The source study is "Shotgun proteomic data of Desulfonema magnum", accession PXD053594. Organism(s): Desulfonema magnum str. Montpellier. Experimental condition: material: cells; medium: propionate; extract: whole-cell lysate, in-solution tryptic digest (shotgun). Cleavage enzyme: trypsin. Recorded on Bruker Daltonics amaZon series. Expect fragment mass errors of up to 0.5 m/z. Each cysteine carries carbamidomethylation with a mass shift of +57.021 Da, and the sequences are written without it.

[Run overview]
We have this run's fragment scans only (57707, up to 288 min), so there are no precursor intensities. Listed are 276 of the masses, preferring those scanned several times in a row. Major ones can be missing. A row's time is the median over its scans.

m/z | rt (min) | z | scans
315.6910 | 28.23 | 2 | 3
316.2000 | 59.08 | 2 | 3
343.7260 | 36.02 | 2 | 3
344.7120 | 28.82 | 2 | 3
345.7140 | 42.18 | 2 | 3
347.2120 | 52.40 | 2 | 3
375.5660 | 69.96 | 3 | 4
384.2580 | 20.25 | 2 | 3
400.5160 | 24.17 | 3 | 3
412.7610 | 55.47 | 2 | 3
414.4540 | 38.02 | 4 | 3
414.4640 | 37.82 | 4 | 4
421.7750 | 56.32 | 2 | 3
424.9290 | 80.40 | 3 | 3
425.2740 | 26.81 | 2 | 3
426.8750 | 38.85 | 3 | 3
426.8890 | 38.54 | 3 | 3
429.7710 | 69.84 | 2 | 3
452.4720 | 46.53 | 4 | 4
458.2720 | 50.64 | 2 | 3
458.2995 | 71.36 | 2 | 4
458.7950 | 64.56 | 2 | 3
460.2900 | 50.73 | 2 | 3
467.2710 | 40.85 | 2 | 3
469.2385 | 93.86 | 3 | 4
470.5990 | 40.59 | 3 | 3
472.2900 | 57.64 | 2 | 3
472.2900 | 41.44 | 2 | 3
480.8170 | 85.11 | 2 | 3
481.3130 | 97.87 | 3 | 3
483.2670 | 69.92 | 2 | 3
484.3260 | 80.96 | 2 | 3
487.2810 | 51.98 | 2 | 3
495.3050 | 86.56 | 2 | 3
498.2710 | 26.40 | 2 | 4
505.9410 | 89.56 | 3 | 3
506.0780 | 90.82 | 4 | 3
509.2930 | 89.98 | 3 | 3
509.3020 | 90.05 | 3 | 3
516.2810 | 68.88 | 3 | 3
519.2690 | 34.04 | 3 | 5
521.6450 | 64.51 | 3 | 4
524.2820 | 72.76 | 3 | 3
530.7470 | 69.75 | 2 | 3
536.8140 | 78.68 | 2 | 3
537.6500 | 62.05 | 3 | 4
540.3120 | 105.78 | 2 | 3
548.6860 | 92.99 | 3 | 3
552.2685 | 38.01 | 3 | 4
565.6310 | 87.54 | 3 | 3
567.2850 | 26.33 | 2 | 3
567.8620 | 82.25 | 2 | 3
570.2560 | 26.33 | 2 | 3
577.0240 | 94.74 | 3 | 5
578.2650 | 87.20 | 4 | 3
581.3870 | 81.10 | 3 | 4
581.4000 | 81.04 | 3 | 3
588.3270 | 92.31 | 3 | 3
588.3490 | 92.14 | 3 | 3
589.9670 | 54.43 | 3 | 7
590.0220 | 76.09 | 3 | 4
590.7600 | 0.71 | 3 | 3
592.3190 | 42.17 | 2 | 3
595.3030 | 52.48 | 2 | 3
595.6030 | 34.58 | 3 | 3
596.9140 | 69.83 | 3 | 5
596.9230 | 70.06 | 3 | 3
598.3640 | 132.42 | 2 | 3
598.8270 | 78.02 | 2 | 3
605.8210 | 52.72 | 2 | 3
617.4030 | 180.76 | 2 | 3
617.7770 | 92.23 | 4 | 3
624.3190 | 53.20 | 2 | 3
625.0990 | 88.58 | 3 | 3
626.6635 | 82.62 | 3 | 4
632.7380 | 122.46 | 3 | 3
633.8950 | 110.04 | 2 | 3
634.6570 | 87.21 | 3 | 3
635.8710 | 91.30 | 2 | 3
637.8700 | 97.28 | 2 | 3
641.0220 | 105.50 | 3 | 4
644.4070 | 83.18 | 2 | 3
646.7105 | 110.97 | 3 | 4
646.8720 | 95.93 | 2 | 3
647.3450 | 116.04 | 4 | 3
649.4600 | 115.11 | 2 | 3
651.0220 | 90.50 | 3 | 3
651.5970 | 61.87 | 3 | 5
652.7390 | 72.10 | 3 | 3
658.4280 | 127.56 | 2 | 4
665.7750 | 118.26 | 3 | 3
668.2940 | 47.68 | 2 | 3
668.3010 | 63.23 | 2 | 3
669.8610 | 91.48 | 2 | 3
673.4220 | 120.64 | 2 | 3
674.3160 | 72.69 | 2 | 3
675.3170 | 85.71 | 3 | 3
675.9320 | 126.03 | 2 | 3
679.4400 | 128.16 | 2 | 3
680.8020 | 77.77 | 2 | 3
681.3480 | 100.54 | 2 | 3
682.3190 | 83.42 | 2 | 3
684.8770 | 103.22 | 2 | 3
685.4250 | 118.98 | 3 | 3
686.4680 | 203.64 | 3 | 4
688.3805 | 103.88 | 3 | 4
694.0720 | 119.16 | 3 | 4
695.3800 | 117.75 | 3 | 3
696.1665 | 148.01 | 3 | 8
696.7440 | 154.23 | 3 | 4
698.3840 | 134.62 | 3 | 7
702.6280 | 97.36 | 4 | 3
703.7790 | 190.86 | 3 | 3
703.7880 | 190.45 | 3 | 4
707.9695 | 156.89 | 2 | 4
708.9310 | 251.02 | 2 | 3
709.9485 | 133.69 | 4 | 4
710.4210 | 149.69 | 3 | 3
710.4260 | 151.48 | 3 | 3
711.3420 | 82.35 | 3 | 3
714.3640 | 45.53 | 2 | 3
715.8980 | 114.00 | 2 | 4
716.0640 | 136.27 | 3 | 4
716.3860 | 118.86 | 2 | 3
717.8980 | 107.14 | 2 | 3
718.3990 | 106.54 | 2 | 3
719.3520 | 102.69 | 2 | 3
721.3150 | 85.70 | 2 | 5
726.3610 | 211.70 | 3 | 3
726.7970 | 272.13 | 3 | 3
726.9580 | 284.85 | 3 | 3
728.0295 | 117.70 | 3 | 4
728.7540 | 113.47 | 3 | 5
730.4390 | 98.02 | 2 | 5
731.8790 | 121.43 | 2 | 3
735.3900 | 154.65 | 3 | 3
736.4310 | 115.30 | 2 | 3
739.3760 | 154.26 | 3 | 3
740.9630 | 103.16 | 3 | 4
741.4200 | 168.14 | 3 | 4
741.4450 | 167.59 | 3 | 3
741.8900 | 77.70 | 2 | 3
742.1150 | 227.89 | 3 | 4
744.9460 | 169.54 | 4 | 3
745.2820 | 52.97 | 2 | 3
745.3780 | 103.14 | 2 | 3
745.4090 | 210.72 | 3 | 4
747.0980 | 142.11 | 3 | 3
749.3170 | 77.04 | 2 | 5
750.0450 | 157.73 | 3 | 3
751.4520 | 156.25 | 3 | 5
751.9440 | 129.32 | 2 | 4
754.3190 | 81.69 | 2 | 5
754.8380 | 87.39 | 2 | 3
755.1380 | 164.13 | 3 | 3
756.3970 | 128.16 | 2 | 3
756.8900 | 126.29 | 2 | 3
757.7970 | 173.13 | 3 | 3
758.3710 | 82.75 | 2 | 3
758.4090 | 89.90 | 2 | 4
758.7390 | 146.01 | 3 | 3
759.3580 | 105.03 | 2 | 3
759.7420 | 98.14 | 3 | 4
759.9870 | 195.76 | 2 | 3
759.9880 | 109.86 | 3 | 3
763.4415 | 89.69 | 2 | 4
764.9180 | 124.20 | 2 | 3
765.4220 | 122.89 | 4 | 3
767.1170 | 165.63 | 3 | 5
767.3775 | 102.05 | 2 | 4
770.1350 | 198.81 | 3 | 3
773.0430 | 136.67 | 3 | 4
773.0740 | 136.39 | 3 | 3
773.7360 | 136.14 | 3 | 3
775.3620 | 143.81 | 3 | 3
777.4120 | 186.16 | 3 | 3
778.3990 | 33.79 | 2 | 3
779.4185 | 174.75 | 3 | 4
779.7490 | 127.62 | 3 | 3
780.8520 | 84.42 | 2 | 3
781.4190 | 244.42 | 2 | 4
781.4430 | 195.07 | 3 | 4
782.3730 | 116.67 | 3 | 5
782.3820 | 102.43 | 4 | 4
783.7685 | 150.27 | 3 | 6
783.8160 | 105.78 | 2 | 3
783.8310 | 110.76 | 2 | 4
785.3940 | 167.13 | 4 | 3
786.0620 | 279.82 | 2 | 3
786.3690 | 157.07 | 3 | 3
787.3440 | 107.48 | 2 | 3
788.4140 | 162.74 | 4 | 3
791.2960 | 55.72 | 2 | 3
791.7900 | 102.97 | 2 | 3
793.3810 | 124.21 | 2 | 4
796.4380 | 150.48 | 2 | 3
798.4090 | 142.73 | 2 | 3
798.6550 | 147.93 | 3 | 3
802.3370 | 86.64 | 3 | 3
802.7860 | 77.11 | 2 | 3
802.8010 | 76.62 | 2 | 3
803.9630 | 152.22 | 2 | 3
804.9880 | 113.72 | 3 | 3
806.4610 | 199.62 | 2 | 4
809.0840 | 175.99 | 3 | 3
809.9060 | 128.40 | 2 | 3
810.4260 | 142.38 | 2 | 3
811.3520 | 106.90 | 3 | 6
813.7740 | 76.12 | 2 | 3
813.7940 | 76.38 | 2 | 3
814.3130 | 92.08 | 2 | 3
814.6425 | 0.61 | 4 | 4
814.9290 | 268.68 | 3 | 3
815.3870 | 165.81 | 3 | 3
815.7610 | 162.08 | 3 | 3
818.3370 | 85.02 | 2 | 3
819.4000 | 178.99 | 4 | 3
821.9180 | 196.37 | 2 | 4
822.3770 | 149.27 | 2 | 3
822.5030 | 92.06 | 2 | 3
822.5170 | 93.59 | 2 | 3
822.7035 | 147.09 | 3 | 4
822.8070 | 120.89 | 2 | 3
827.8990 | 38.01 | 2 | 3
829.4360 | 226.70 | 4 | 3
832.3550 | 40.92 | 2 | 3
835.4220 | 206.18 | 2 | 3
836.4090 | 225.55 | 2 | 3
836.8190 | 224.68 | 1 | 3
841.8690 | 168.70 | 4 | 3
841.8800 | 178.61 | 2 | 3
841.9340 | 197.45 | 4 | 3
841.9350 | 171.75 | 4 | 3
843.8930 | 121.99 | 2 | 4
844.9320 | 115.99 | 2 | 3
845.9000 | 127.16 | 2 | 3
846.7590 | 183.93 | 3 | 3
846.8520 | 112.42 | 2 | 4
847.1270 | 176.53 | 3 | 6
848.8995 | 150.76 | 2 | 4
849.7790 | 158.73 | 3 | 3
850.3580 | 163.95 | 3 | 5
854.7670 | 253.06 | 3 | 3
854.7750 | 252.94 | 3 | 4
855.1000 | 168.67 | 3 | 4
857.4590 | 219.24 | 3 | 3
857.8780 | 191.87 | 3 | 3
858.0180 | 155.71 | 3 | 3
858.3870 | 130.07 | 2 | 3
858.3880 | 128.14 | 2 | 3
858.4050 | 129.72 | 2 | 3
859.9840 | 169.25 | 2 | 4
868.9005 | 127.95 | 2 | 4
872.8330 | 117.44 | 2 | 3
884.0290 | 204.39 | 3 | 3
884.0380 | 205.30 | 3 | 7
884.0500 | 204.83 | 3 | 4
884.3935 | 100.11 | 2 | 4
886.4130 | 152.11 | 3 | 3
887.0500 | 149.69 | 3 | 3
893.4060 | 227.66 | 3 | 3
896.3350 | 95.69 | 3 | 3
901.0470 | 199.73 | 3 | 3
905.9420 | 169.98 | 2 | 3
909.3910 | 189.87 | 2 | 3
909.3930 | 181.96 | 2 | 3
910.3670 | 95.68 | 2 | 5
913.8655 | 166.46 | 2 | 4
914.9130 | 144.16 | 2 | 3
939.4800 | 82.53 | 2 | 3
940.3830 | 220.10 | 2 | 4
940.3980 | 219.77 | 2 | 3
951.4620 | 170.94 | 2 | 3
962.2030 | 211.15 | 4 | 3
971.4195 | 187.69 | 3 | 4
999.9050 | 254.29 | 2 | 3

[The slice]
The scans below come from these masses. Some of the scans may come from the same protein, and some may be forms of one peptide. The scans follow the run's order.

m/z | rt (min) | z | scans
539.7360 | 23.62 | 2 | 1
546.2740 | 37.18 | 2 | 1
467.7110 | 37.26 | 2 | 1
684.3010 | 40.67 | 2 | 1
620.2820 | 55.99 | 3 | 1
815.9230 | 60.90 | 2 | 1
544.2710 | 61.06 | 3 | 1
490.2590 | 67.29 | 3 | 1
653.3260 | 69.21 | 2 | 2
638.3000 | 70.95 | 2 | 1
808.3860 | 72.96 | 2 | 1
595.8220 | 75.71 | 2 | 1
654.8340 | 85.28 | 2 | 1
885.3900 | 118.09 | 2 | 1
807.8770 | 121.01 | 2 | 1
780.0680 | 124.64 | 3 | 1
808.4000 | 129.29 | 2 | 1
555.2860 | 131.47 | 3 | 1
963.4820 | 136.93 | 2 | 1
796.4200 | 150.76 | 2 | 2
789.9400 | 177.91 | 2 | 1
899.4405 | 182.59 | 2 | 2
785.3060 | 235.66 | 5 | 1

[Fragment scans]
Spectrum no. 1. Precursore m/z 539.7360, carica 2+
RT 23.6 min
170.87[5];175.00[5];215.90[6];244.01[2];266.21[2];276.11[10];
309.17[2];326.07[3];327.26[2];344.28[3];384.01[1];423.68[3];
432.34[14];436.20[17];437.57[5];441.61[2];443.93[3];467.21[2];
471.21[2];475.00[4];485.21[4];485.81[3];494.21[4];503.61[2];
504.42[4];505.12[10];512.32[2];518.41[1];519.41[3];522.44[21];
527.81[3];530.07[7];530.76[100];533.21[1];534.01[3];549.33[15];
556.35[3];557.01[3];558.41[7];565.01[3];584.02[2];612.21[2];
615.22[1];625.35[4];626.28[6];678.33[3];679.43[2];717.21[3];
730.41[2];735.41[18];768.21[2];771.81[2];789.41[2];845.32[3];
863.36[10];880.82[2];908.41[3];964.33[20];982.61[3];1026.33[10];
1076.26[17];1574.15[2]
Fragment ions: 175.00 y1+, 276.11 y2+, 436.20 y3+, 549.33 y4+, 678.33 y5+, 735.41 y6+, 863.36 y7+, 432.34 y7++, 964.33 y8+, 215.90 b2+, 344.28 b3+, 530.07 b5+, 717.21 y6-H2O+, 845.32 y7-H2O+, 326.07 b3-H2O+, 384.01 b4-NH3+, 512.32 b5-H2O+, 625.35 b6-H2O+, 626.28 b6-NH3+, 530.76 p-H2O++
Candidate: NTQGELCTR - 0.99
Source protein: AMP binding domains-containing protein (dnm_037090, A0A975GNE0)

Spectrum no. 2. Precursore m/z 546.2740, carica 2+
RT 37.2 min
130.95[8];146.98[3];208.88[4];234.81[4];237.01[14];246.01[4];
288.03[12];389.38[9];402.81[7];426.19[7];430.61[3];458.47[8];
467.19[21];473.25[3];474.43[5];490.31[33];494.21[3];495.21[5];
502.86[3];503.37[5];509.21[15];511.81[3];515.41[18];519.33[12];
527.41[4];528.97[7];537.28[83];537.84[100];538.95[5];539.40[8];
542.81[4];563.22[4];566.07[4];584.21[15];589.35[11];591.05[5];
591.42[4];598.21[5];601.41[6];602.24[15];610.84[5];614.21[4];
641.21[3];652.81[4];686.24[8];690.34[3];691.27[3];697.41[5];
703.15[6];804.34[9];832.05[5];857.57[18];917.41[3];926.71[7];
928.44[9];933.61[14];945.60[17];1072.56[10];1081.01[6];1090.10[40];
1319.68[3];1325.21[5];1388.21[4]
Fragment ions: 146.98 y1+, 389.38 y3+, 490.31 y4+, 589.35 y5+, 690.34 y6+, 804.34 y7+, 402.81 y7++, 933.61 y8+, 467.19 y8++, 502.86 y9++, 288.03 b3+, 602.24 b6+, 703.15 b7+, 945.60 b9+, 473.25 y4-NH3+, 458.47 y8-H2O++, 584.21 b6-H2O+, 686.24 b7-NH3+, 928.44 b9-NH3+, 130.95 a2+, 917.41 a9+, 537.28 p-H2O++
Candidate: SAENTVTEIK - 0.99
Source protein: Reductase domain-containing protein (dnm_023000, A0A975GM36)

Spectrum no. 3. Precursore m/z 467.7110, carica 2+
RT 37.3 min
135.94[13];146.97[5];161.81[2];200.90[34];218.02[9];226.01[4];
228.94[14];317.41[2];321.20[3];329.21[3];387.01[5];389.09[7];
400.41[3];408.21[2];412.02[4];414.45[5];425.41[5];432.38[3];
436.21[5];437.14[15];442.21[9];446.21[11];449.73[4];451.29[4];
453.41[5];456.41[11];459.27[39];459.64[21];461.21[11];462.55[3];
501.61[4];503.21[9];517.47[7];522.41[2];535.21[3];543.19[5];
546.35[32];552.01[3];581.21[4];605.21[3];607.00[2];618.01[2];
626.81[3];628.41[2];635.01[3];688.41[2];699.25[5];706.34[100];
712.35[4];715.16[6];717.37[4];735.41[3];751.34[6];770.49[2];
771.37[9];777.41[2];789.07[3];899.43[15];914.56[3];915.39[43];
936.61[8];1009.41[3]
Fragment ions: 146.97 y1+, 218.02 y2+, 546.35 y5+, 706.34 y6+, 228.94 b2+, 389.09 b3+, 503.21 b4+, 717.37 b6+, 688.41 y6-H2O+, 699.25 b6-H2O+, 771.37 b7-NH3+, 200.90 a2+, 459.64 p-NH3++
Candidate: DLCNDVAK - 0.99
Source protein: AMP binding domains-containing protein (dnm_037090, A0A975GNE0)

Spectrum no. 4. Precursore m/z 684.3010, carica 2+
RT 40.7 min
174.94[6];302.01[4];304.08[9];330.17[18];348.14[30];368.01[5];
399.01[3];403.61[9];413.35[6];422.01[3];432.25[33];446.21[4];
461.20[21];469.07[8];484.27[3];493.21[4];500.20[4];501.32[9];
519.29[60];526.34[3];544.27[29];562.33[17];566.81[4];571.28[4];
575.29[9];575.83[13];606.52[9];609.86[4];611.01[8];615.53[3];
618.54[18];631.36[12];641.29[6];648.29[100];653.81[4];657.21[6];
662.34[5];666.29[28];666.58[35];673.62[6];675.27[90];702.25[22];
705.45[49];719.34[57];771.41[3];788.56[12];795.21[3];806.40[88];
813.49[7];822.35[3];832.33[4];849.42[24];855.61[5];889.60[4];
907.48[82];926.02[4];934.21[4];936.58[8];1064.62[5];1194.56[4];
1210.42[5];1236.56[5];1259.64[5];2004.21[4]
Fragment ions: 304.08 y2+, 432.25 y3+, 519.29 y4+, 648.29 y5+, 719.34 y6+, 806.40 y7+, 403.61 y7++, 907.48 y8+, 575.29 y10++, 1236.56 y11+, 348.14 b3+, 461.20 b4+, 562.33 b5+, 849.42 b8+, 936.58 b9+, 1064.62 b10+, 501.32 y4-H2O+, 609.86 y11-H2O++, 330.17 b3-H2O+, 544.27 b5-H2O+, 832.33 b8-NH3+, 631.36 b6-H2O+ or y5-NH3+, 702.25 b7-H2O+ or y6-NH3+, 675.27 p-H2O++
Candidate: MSEITSAESQER - 0.99
Source protein: propanoyl-CoA C-acyltransferase (dnm_055560, A0A975BR19)

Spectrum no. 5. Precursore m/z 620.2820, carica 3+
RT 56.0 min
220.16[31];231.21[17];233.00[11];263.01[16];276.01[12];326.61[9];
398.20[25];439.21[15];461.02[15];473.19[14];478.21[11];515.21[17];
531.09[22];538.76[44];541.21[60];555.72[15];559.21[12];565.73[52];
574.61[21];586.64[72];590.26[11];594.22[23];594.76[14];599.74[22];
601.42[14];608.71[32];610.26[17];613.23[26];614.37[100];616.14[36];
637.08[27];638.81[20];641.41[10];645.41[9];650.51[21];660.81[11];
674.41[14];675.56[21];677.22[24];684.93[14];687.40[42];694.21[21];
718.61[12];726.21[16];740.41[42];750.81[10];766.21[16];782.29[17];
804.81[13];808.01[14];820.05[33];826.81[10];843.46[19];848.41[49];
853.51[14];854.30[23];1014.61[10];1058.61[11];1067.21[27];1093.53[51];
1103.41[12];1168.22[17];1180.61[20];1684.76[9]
Fragment ions: 473.19 y4+, 687.40 y6+, 820.05 y13++, 848.41 y14++, 541.21 b4+, 461.02 b7++, 694.21 b11++, 750.81 b12++, 1684.76 b14+, 684.93 b11-H2O++, 538.76 y9++ or b13+++, 586.64 y5+ or b9++, 614.37 p-H2O+++
Candidate: YGCCLEHHDTLNIAR - 0.99
Source protein: Acetyl-CoA acetyltransferase (thlA2, A0A975BKY1)

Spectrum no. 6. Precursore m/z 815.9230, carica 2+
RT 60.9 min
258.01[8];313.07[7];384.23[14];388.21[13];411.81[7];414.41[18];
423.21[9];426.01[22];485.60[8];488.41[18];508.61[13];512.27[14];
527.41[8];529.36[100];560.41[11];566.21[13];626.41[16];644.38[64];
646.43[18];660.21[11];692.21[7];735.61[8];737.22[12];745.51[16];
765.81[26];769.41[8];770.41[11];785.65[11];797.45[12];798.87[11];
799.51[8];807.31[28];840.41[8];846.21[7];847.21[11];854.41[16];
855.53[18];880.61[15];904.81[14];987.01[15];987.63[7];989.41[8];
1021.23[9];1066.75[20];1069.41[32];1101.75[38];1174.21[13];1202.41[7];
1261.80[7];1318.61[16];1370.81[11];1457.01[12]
Fragment ions: 529.36 y4+, 644.38 y5+, 846.21 y7+, 488.41 y8++, 1318.61 y11+, 660.21 y11++, 313.07 b3+, 785.65 b7+, 987.63 b9+, 512.27 y4-NH3+, 626.41 y5-H2O+, 1202.41 y10-NH3+, 854.41 b8-H2O+, 855.53 b8-NH3+, 384.23 a4+
Candidate: VVNVIMESDDRPTR - 0.98
Source protein: Large ribosomal subunit protein uL6 (rplF, A0A975BHI4)

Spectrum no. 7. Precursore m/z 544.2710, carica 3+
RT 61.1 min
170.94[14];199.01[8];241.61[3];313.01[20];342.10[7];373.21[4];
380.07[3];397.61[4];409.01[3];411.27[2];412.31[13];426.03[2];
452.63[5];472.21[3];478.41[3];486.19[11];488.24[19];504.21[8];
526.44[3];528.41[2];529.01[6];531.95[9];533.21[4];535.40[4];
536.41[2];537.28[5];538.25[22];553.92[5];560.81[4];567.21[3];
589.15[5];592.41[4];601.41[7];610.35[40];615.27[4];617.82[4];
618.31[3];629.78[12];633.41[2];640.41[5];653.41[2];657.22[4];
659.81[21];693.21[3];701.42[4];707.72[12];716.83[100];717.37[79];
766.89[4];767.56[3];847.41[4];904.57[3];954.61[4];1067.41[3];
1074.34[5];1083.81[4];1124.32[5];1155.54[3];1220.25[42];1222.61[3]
Same neutral mass as scan 6, in a different charge state and at about the same time. Shared peaks include scan 6's b3+, y8++ and y11++.
Fragment ions: 373.21 y3+, 380.07 y6++, 488.24 y8++, 553.92 y9++, 610.35 y10++, 659.81 y11++, 716.83 y12++, 199.01 b2+, 313.01 b3+, 412.31 b4+, 629.78 b11++, 707.72 y12-H2O++, 170.94 a2+, 538.25 p-H2O+++
Candidate: VVNVIMESDDRPTR - 0.99
Source protein: Large ribosomal subunit protein uL6 (rplF, A0A975BHI4)

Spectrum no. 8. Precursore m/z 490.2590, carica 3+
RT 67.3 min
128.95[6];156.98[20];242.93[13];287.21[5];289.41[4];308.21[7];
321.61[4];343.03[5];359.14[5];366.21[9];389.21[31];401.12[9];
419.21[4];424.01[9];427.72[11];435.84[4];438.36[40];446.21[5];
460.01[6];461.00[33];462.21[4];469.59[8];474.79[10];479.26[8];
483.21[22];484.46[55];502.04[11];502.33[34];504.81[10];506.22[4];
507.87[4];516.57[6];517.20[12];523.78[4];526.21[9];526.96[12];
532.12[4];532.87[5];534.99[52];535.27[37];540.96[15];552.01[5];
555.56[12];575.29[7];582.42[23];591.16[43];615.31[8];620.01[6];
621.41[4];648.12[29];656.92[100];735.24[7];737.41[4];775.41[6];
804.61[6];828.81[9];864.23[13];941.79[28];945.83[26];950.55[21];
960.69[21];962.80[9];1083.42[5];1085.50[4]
Fragment ions: 389.21 y4+, 502.33 y5+, 615.31 y6+, 308.21 y6++, 534.99 y10++, 591.16 y11++, 656.92 y12++, 438.36 y12+++, 156.98 b2+, 401.12 b4+, 427.72 b8++, 540.96 b10++, 582.42 y11-H2O++, 621.41 b6-H2O+
Candidate: GVMLTHTNLIGNAK - 0.99
Source protein: AMP binding domains-containing protein (dnm_037090, A0A975GNE0)

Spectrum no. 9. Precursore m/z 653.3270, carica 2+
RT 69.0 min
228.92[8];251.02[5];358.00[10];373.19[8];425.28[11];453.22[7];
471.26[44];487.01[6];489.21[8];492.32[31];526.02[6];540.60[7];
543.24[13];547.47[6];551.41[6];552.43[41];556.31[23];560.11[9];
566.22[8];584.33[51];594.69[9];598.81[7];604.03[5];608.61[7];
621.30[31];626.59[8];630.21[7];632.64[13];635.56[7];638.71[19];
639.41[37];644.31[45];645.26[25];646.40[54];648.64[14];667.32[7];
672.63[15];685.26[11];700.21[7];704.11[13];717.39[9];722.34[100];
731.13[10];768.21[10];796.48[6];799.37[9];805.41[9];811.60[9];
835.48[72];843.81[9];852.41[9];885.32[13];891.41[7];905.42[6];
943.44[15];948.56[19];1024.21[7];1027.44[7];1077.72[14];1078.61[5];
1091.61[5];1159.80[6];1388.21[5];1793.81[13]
Fragment ions: 492.32 y4+, 621.30 y5+, 722.34 y6+, 835.48 y7+, 948.56 y8+, 1077.72 y9+, 358.00 b3+, 471.26 b4+, 584.33 b5+, 685.26 b6+, 373.19 y3-H2O+, 453.22 b4-H2O+, 667.32 b6-H2O+, 796.48 b7-H2O+, 644.31 p-H2O++, 1078.61 y9+ M+1
Candidate: IDEIITETEDK - 0.99
Source protein: Dihydroorotate dehydrogenase B (NAD(+)), electron transfer subunit (pyrK1, A0A975GSU8)

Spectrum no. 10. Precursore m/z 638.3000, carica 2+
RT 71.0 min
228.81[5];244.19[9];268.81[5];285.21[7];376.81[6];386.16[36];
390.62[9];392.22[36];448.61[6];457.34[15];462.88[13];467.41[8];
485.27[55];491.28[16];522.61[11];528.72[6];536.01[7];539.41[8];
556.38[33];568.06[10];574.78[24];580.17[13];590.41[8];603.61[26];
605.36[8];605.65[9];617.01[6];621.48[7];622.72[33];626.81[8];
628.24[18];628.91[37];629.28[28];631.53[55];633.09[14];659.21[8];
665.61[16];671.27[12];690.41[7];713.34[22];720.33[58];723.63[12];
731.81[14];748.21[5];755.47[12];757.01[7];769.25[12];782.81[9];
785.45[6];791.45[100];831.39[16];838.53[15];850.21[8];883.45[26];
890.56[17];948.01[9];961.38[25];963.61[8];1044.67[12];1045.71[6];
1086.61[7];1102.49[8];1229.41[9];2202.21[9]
Fragment ions: 392.22 y3+, 491.28 y4+, 605.36 y5+, 720.33 y6+, 791.45 y7+, 890.56 y8+, 961.38 y9+, 386.16 b4+, 485.27 b5+, 556.38 b6+, 671.27 b7+, 785.45 b8+, 1044.67 b10+, 467.41 b5-H2O+, 539.41 b6-NH3+, 457.34 a5+, 628.91 p-H2O++, 1045.71 b10+ M+1
Candidate: AGWAVADNVCGR - 0.99
Source protein: FAD-dependent pyridine nucleotide-disulfide oxidoreductase (dnm_038310, A0A975GNI0)

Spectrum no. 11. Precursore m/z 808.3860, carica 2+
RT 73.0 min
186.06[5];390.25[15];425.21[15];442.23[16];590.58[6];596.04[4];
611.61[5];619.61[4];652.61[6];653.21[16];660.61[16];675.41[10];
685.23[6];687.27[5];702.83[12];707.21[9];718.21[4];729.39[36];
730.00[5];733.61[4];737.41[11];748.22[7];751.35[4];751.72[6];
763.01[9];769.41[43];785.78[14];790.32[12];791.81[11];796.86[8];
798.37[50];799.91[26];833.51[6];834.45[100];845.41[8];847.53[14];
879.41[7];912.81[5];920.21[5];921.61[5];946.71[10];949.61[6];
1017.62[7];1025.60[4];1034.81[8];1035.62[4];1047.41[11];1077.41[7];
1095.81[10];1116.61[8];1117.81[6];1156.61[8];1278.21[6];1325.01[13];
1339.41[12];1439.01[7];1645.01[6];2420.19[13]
Fragment ions: 390.25 y3+, 590.58 y5+, 847.53 y7+, 946.71 y8+, 1017.62 y9+, 1116.61 y10+, 729.39 y13++, 769.41 b8+, 751.35 b8-H2O+, 879.41 b9-H2O+, 1117.81 y10+ M+1
Candidate: GTPDEVAVQESINTR - 0.95
Source protein: 3-isopropylmalate dehydrogenase (dnm_006180, A0A975BF65)

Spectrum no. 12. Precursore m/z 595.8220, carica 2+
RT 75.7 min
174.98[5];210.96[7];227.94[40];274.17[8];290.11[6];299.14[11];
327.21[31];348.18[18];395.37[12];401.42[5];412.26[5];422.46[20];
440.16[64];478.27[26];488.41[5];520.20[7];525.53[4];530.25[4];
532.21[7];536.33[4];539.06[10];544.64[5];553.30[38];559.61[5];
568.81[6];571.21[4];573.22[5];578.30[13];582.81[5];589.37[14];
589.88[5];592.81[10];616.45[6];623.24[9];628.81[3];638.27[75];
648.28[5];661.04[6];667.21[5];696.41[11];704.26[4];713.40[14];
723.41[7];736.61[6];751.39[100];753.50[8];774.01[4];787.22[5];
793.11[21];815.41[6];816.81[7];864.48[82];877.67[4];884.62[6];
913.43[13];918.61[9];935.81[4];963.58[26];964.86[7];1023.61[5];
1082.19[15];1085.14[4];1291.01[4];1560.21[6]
Fragment ions: 290.11 y2+, 478.27 y4+, 638.27 y5+, 751.39 y6+, 864.48 y7+, 963.58 y8+, 227.94 b2+, 327.21 b3+, 440.16 b4+, 553.30 b5+, 713.40 b6+, 530.25 y9-H2O++, 536.33 b5-NH3+, 696.41 b6-NH3+, 299.14 a3+, 412.26 a4+
Candidate: INVILCTSDR - 0.99
Source protein: ATP synthase gamma chain (atpG, A0A975BWY2)

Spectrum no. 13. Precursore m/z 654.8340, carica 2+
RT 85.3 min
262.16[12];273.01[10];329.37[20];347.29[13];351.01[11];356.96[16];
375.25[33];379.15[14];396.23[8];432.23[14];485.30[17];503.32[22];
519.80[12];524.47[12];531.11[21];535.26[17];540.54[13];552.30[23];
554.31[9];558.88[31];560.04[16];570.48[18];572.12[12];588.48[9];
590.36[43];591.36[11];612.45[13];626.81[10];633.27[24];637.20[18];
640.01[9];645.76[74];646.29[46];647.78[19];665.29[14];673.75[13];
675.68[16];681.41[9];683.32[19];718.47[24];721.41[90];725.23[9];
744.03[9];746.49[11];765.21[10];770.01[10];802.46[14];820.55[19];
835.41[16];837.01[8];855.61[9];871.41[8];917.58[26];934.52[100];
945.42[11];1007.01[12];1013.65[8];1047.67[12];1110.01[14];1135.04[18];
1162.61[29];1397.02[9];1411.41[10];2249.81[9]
Fragment ions: 503.32 y4+, 590.36 y5+, 721.41 y6+, 820.55 y7+, 934.52 y9+, 1047.67 y10+, 524.47 y10++, 432.23 b5+, 588.48 b7+, 1162.61 b12+, 485.30 y4-H2O+, 802.46 y7-H2O+, 558.88 y11-H2O++, 347.29 a4+, 262.16 b3+ or y2+, 375.25 y3+ or b4+, 917.58 y9-NH3+ or b10-NH3+, 645.76 p-H2O++, 591.36 y5+ M+1
Candidate: SSSIGGVMSQLDK - 0.99
Source protein: FAD/NAD(P)-binding domain-containing protein (dnm_090970, A0A975BWG7)

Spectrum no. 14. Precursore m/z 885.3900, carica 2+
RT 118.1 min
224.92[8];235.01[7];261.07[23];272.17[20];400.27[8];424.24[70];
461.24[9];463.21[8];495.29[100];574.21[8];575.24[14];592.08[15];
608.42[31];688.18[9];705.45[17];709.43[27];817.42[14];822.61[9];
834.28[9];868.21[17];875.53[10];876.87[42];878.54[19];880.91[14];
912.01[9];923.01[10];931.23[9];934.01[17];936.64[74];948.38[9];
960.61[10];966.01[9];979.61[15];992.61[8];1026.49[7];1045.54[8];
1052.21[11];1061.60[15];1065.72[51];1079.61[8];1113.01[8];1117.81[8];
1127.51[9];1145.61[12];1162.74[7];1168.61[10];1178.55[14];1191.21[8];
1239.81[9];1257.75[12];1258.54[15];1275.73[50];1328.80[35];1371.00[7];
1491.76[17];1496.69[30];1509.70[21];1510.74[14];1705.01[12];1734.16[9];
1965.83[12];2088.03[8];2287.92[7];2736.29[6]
Fragment ions: 261.07 y2+, 424.24 y3+, 495.29 y4+, 608.42 y5+, 709.43 y6+, 822.61 y7+, 936.64 y8+, 1065.72 y9+, 1178.55 y10+, 461.24 b4+, 592.08 b5+, 705.45 b6+, 834.28 b7+, 948.38 b8+, 1061.60 b9+, 1162.74 b10+, 1275.73 b11+, 1509.70 b13+, 574.21 b5-H2O+, 575.24 b5-NH3+, 688.18 b6-NH3+, 817.42 b7-NH3+, 1145.61 b10-NH3+, 1257.75 b11-H2O+, 1258.54 b11-NH3+, 1328.80 b12-H2O+, 1491.76 b13-H2O+, 876.87 p-H2O++, 1510.74 b13+ M+1
Candidate: ACNDMIENLTLAYNK - 0.99
Source protein: ATP synthase gamma chain (atpG, A0A975BWY2)

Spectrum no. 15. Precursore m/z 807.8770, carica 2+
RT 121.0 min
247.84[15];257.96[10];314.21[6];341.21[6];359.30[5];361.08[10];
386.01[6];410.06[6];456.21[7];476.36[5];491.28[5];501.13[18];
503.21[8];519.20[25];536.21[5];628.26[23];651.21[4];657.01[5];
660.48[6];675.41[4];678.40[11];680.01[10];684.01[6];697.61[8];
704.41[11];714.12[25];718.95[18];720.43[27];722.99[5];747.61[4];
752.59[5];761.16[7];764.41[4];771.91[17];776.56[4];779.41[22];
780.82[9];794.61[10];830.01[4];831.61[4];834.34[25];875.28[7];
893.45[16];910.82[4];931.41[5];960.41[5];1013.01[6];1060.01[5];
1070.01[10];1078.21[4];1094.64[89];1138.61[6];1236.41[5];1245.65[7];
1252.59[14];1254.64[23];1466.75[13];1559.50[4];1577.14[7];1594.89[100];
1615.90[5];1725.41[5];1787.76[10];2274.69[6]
Fragment ions: 361.08 y3+, 476.36 y4+, 720.43 y6+, 834.34 y7+, 1094.64 y9+, 1254.64 y10+, 628.26 y10++, 678.40 y11++, 714.12 y12++, 257.96 b3+, 359.30 b4+, 519.20 b5+, 779.41 b7+, 893.45 b8+, 1252.59 b11+, 1466.75 b13+, 341.21 b4-H2O+, 501.13 b5-H2O+, 761.16 b7-H2O+, 875.28 b8-H2O+, 491.28 a5+
Candidate: DAATCPYNPFDLTK at M+2 - 0.99
Source protein: Catalase (katA, A0A975BKI2)

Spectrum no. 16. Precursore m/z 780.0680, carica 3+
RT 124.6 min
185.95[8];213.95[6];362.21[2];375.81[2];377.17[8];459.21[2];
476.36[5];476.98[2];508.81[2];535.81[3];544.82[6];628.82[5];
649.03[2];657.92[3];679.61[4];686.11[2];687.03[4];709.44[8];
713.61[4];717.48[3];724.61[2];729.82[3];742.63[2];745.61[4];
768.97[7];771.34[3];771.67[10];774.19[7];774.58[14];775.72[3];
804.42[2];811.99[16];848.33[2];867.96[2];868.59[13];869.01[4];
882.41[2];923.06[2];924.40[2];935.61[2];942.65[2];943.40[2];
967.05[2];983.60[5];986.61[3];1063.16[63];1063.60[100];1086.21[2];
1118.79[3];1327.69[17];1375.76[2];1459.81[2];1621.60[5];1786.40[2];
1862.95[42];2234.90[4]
Fragment ions: 771.67 y7+, 544.82 y10++, 657.92 y12++, 729.82 y14++, 1621.60 y15+, 867.96 y16++, 1862.95 y17+, 1063.16 y19++, 709.44 y19+++, 213.95 b2+, 377.17 b3+, 476.36 b4+, 717.48 b6+, 923.06 y17-H2O++, 459.21 b4-NH3+, 185.95 a2+, 774.19 p-H2O+++
Candidate: NVYVQIYSGLLETSTSEHAAR - 0.99
Source protein: ATP synthase gamma chain (atpG, A0A975BWY2)

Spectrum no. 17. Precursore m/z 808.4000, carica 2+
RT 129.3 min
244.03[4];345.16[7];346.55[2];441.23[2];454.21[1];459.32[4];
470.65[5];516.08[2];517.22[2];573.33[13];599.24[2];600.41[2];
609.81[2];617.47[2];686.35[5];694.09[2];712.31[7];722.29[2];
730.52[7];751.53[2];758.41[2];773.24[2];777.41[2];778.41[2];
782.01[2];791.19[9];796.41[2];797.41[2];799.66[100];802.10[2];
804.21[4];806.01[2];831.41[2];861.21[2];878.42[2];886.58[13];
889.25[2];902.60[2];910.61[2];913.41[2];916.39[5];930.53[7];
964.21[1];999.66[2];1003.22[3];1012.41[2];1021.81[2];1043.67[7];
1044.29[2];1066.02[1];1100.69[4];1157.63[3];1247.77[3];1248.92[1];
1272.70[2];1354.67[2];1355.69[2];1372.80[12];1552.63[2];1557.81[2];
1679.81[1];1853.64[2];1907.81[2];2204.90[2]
Fragment ions: 345.16 y3+, 459.32 y4+, 573.33 y5+, 686.35 y6+, 886.58 y8+, 1100.69 y10+, 1247.77 y11+, 730.52 b7+, 930.53 b9+, 1043.67 b10+, 1157.63 b11+, 1372.80 b13+, 797.41 y7-H2O+, 600.41 b6-NH3+, 712.31 b7-H2O+, 1354.67 b13-H2O+, 1355.69 b13-NH3+, 902.60 a9+, 799.66 p-H2O++, 1248.92 y11+ M+1
Candidate: DGPVFTLAELNNTPK - 0.99
Source protein: Dihydroorotate dehydrogenase B (NAD(+)), electron transfer subunit (pyrK1, A0A975GSU8)

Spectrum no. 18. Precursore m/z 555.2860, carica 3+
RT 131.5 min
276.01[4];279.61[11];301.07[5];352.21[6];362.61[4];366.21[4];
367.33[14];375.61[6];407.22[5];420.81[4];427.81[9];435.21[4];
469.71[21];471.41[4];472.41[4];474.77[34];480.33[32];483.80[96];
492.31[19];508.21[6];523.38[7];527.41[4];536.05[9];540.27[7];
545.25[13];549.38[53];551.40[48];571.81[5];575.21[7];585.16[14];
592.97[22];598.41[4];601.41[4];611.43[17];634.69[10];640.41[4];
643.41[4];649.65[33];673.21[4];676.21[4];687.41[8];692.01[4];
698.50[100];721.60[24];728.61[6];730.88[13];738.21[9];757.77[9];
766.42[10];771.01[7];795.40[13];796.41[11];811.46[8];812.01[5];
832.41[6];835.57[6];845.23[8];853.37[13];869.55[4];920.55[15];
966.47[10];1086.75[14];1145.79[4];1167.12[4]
Fragment ions: 367.33 y3+, 480.33 y4+, 551.40 y5+, 698.50 y6+, 811.46 y7+, 853.37 b8+, 966.47 b9+, 483.80 b9++, 592.97 b11++, 649.65 b12++, 730.88 b13++, 352.21 a3+, 474.77 y13+++ or b9-H2O++, 549.38 p-H2O+++
Candidate: EIHDPGFGIFAIYGK - 0.99
Source protein: Tetrapyrrole methylase (dnm_086570, A0A975BWU9)

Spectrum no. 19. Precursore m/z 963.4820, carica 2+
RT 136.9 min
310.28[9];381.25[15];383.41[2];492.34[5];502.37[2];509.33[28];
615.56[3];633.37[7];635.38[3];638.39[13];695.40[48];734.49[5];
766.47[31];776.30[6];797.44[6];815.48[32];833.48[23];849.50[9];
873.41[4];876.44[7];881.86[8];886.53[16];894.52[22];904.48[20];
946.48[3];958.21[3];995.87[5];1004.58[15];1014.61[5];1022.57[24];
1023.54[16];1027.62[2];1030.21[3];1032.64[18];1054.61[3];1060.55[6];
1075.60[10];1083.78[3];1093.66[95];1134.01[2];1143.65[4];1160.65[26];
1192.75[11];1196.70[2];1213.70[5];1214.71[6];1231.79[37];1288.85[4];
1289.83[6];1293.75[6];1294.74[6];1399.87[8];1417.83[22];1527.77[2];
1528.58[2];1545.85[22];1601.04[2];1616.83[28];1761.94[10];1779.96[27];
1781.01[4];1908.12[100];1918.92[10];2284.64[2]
Fragment ions: 310.28 y2+, 381.25 y3+, 509.33 y4+, 638.39 y5+, 695.40 y6+, 766.47 y7+, 894.52 y8+, 1022.57 y9+, 1093.66 y10+, 1192.75 y11+, 1293.75 y12+, 849.50 y16++, 633.37 b6+, 734.49 b7+, 833.48 b8+, 904.48 b9+, 1032.64 b10+, 1160.65 b11+, 1231.79 b12+, 1288.85 b13+, 1417.83 b14+, 1545.85 b15+, 1616.83 b16+, 1779.96 b17+, 1075.60 y10-H2O+, 502.37 b5-H2O+, 615.56 b6-H2O+, 815.48 b8-H2O+, 886.53 b9-H2O+, 1014.61 b10-H2O+, 1143.65 b11-NH3+, 1213.70 b12-H2O+, 1214.71 b12-NH3+, 1399.87 b14-H2O+, 1527.77 b15-H2O+, 1761.94 b17-H2O+, 1004.58 y9-H2O+ or a10+, 1023.54 y9+ M+1, 1294.74 y12+ M+1, 1528.58 b15-H2O+ M+1, 1781.01 b17+ M+1
Candidate: DLFSGLTVAQQAGEQAYK - 0.99
Source protein: propanoyl-CoA C-acyltransferase (dnm_055560, A0A975BR19)

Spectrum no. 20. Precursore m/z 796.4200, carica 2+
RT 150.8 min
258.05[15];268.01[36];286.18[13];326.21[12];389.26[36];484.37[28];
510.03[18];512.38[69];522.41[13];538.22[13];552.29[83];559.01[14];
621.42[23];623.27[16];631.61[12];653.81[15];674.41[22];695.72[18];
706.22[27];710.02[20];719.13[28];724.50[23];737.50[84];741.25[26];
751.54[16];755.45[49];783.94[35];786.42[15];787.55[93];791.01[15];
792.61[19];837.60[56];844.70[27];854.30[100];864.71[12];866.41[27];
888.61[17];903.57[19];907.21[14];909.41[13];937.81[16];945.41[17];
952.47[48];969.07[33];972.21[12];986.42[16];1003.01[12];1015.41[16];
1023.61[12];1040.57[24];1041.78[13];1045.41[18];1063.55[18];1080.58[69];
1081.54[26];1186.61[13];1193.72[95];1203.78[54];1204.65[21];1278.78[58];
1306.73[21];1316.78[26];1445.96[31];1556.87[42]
Fragment ions: 389.26 y3+, 552.29 y4+, 837.60 y6+, 952.47 y7+, 1080.58 y8+, 1193.72 y9+, 1306.73 y10+, 286.18 b3+, 512.38 b5+, 755.45 b7+, 854.30 b8+, 1040.57 b9+, 1203.78 b10+, 1316.78 b11+, 1445.96 b12+, 1063.55 y8-NH3+, 623.27 b6-NH3+, 737.50 b7-H2O+, 1023.61 b9-NH3+, 1186.61 b10-NH3+, 484.37 a5+, 258.05 a3+ or y2-H2O+, 787.55 p-H2O++, 1081.54 y8+ M+1, 1204.65 b10+ M+1
Candidate: GPMLLQDVWYLEK - 0.99
Source protein: Catalase (katA, A0A975BKI2)

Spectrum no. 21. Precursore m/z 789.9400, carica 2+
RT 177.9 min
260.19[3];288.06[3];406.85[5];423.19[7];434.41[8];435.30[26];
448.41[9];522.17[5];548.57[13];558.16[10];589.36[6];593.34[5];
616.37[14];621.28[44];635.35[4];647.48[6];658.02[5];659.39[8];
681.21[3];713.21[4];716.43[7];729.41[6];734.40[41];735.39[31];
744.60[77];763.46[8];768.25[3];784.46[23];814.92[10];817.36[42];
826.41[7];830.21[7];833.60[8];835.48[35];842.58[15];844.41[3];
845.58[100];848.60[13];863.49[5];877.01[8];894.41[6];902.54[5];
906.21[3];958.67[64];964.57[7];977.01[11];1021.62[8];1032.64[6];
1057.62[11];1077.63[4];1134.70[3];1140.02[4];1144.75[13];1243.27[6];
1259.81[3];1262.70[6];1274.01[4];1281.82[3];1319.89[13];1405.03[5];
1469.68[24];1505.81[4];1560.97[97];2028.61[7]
Fragment ions: 435.30 y3+, 548.57 y4+, 647.48 y5+, 744.60 y6+, 845.58 y7+, 958.67 y8+, 1057.62 y9+, 1319.89 y11+, 260.19 b2+, 522.17 b4+, 621.28 b5+, 734.40 b6+, 835.48 b7+, 1144.75 b10+, 716.43 b6-H2O+, 817.36 b7-H2O+, 593.34 a5+
Candidate: VCFDVLTPVIFLR - 0.99
Source protein: AMP-binding enzyme (dnm_063580, A0A975GQW2)

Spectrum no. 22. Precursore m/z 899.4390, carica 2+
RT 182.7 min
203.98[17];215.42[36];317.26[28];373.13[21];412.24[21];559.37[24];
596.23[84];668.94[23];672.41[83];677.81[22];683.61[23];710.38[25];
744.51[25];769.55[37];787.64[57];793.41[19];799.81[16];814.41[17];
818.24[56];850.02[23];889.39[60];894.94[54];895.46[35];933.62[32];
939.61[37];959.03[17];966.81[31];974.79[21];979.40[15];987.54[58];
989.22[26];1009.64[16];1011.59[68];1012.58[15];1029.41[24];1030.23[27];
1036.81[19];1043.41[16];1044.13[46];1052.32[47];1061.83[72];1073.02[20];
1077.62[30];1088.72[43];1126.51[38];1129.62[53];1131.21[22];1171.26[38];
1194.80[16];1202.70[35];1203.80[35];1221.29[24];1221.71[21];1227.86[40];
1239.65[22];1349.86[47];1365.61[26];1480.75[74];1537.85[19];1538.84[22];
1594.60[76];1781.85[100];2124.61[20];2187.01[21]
Fragment ions: 203.98 y2+, 317.26 y3+, 559.37 y5+, 672.41 y6+, 787.64 y7+, 1088.72 y9+, 1202.70 y10+, 1349.86 y11+, 1480.75 y12+, 1537.85 y13+, 769.55 y13++, 818.24 y14++, 596.23 b5+, 710.38 b6+, 1011.59 b8+, 1126.51 b9+, 1239.65 b10+, 1594.60 b13+, 1221.71 b10-H2O+, 1012.58 b8+ M+1, 1538.84 y13+ M+1
Candidate: YPGMFNWDDILELGK - 0.99
Source protein: AMP binding domains-containing protein (dnm_037090, A0A975GNE0)

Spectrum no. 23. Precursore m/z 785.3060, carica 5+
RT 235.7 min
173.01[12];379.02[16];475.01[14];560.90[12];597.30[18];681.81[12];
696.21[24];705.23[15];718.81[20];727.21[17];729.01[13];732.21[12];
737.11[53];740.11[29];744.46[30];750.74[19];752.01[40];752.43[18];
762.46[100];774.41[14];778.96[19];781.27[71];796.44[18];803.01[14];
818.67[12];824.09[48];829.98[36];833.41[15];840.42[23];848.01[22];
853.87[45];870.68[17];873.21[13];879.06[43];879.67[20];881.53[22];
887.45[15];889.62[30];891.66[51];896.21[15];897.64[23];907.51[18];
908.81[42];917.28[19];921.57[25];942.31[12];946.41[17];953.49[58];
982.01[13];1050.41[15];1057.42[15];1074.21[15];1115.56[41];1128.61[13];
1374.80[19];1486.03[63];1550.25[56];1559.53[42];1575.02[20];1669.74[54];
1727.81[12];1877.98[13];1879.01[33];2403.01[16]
Fragment ions: -
Candidate: not identified

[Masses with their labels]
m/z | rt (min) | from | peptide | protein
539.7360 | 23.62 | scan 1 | NTQGELCTR | AMP binding domains-containing protein (A0A975GNE0)
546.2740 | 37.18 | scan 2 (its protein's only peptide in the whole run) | SAENTVTEIK | Reductase domain-containing protein (A0A975GM36) (rests on one peptide)
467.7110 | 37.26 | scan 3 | DLCNDVAK | AMP binding domains-containing protein (A0A975GNE0)
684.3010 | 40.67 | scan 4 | MSEITSAESQER | propanoyl-CoA C-acyltransferase (A0A975BR19)
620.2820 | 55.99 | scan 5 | YGCCLEHHDTLNIAR | thlA2
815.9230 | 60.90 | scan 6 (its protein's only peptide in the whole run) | VVNVIMESDDRPTR | rplF (rests on one peptide)
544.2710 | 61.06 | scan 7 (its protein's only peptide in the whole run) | VVNVIMESDDRPTR | rplF (rests on one peptide)
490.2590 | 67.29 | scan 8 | GVMLTHTNLIGNAK | AMP binding domains-containing protein (A0A975GNE0)
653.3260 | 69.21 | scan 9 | IDEIITETEDK | pyrK1
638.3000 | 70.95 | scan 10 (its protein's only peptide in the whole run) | AGWAVADNVCGR | FAD-dependent pyridine nucleotide-disulfide oxidoreductase (A0A975GNI0) (rests on one peptide)
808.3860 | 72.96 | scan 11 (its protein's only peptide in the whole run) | GTPDEVAVQESINTR | 3-isopropylmalate dehydrogenase (A0A975BF65) (rests on one peptide)
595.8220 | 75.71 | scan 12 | INVILCTSDR | atpG
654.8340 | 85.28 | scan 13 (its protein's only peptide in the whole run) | SSSIGGVMSQLDK | FAD/NAD(P)-binding domain-containing protein (A0A975BWG7) (rests on one peptide)
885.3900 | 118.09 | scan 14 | ACNDMIENLTLAYNK | atpG
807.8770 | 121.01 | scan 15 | DAATCPYNPFDLTK at M+2 | katA
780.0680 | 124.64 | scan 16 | NVYVQIYSGLLETSTSEHAAR | atpG
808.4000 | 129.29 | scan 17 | DGPVFTLAELNNTPK | pyrK1
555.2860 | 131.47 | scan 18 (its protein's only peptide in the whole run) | EIHDPGFGIFAIYGK | Tetrapyrrole methylase (A0A975BWU9) (rests on one peptide)
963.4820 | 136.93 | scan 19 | DLFSGLTVAQQAGEQAYK | propanoyl-CoA C-acyltransferase (A0A975BR19)
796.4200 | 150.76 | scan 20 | GPMLLQDVWYLEK | katA
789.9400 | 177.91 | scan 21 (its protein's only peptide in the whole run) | VCFDVLTPVIFLR | AMP-binding enzyme (A0A975GQW2) (rests on one peptide)
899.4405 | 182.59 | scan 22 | YPGMFNWDDILELGK | AMP binding domains-containing protein (A0A975GNE0)
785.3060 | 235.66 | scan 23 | unknown | -

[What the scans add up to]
- Scans 1, 3, 8 and 22: 4 peptides of AMP binding domains-containing protein (dnm_037090, A0A975GNE0). These scans cover residues 47-54, 165-179, 213-226 and 392-400 of its 560 residues.
- Scans 4 and 19: 2 peptides of propanoyl-CoA C-acyltransferase (dnm_055560, A0A975BR19). These scans cover residues 113-124 and 255-272 of its 388 residues.
- Scans 9 and 17: 2 peptides of Dihydroorotate dehydrogenase B (NAD(+)), electron transfer subunit (pyrK1, A0A975GSU8). These scans cover residues 12-22 and 265-279 of its 281 residues.
- Scans 12, 14 and 16: 3 peptides of ATP synthase gamma chain (atpG, A0A975BWY2). These scans cover residues 77-86, 231-251 and 261-275 of its 297 residues.
- Scans 15 and 20: 2 peptides of Catalase (katA, A0A975BKI2). These scans cover residues 28-40 and 268-281 of its 487 residues.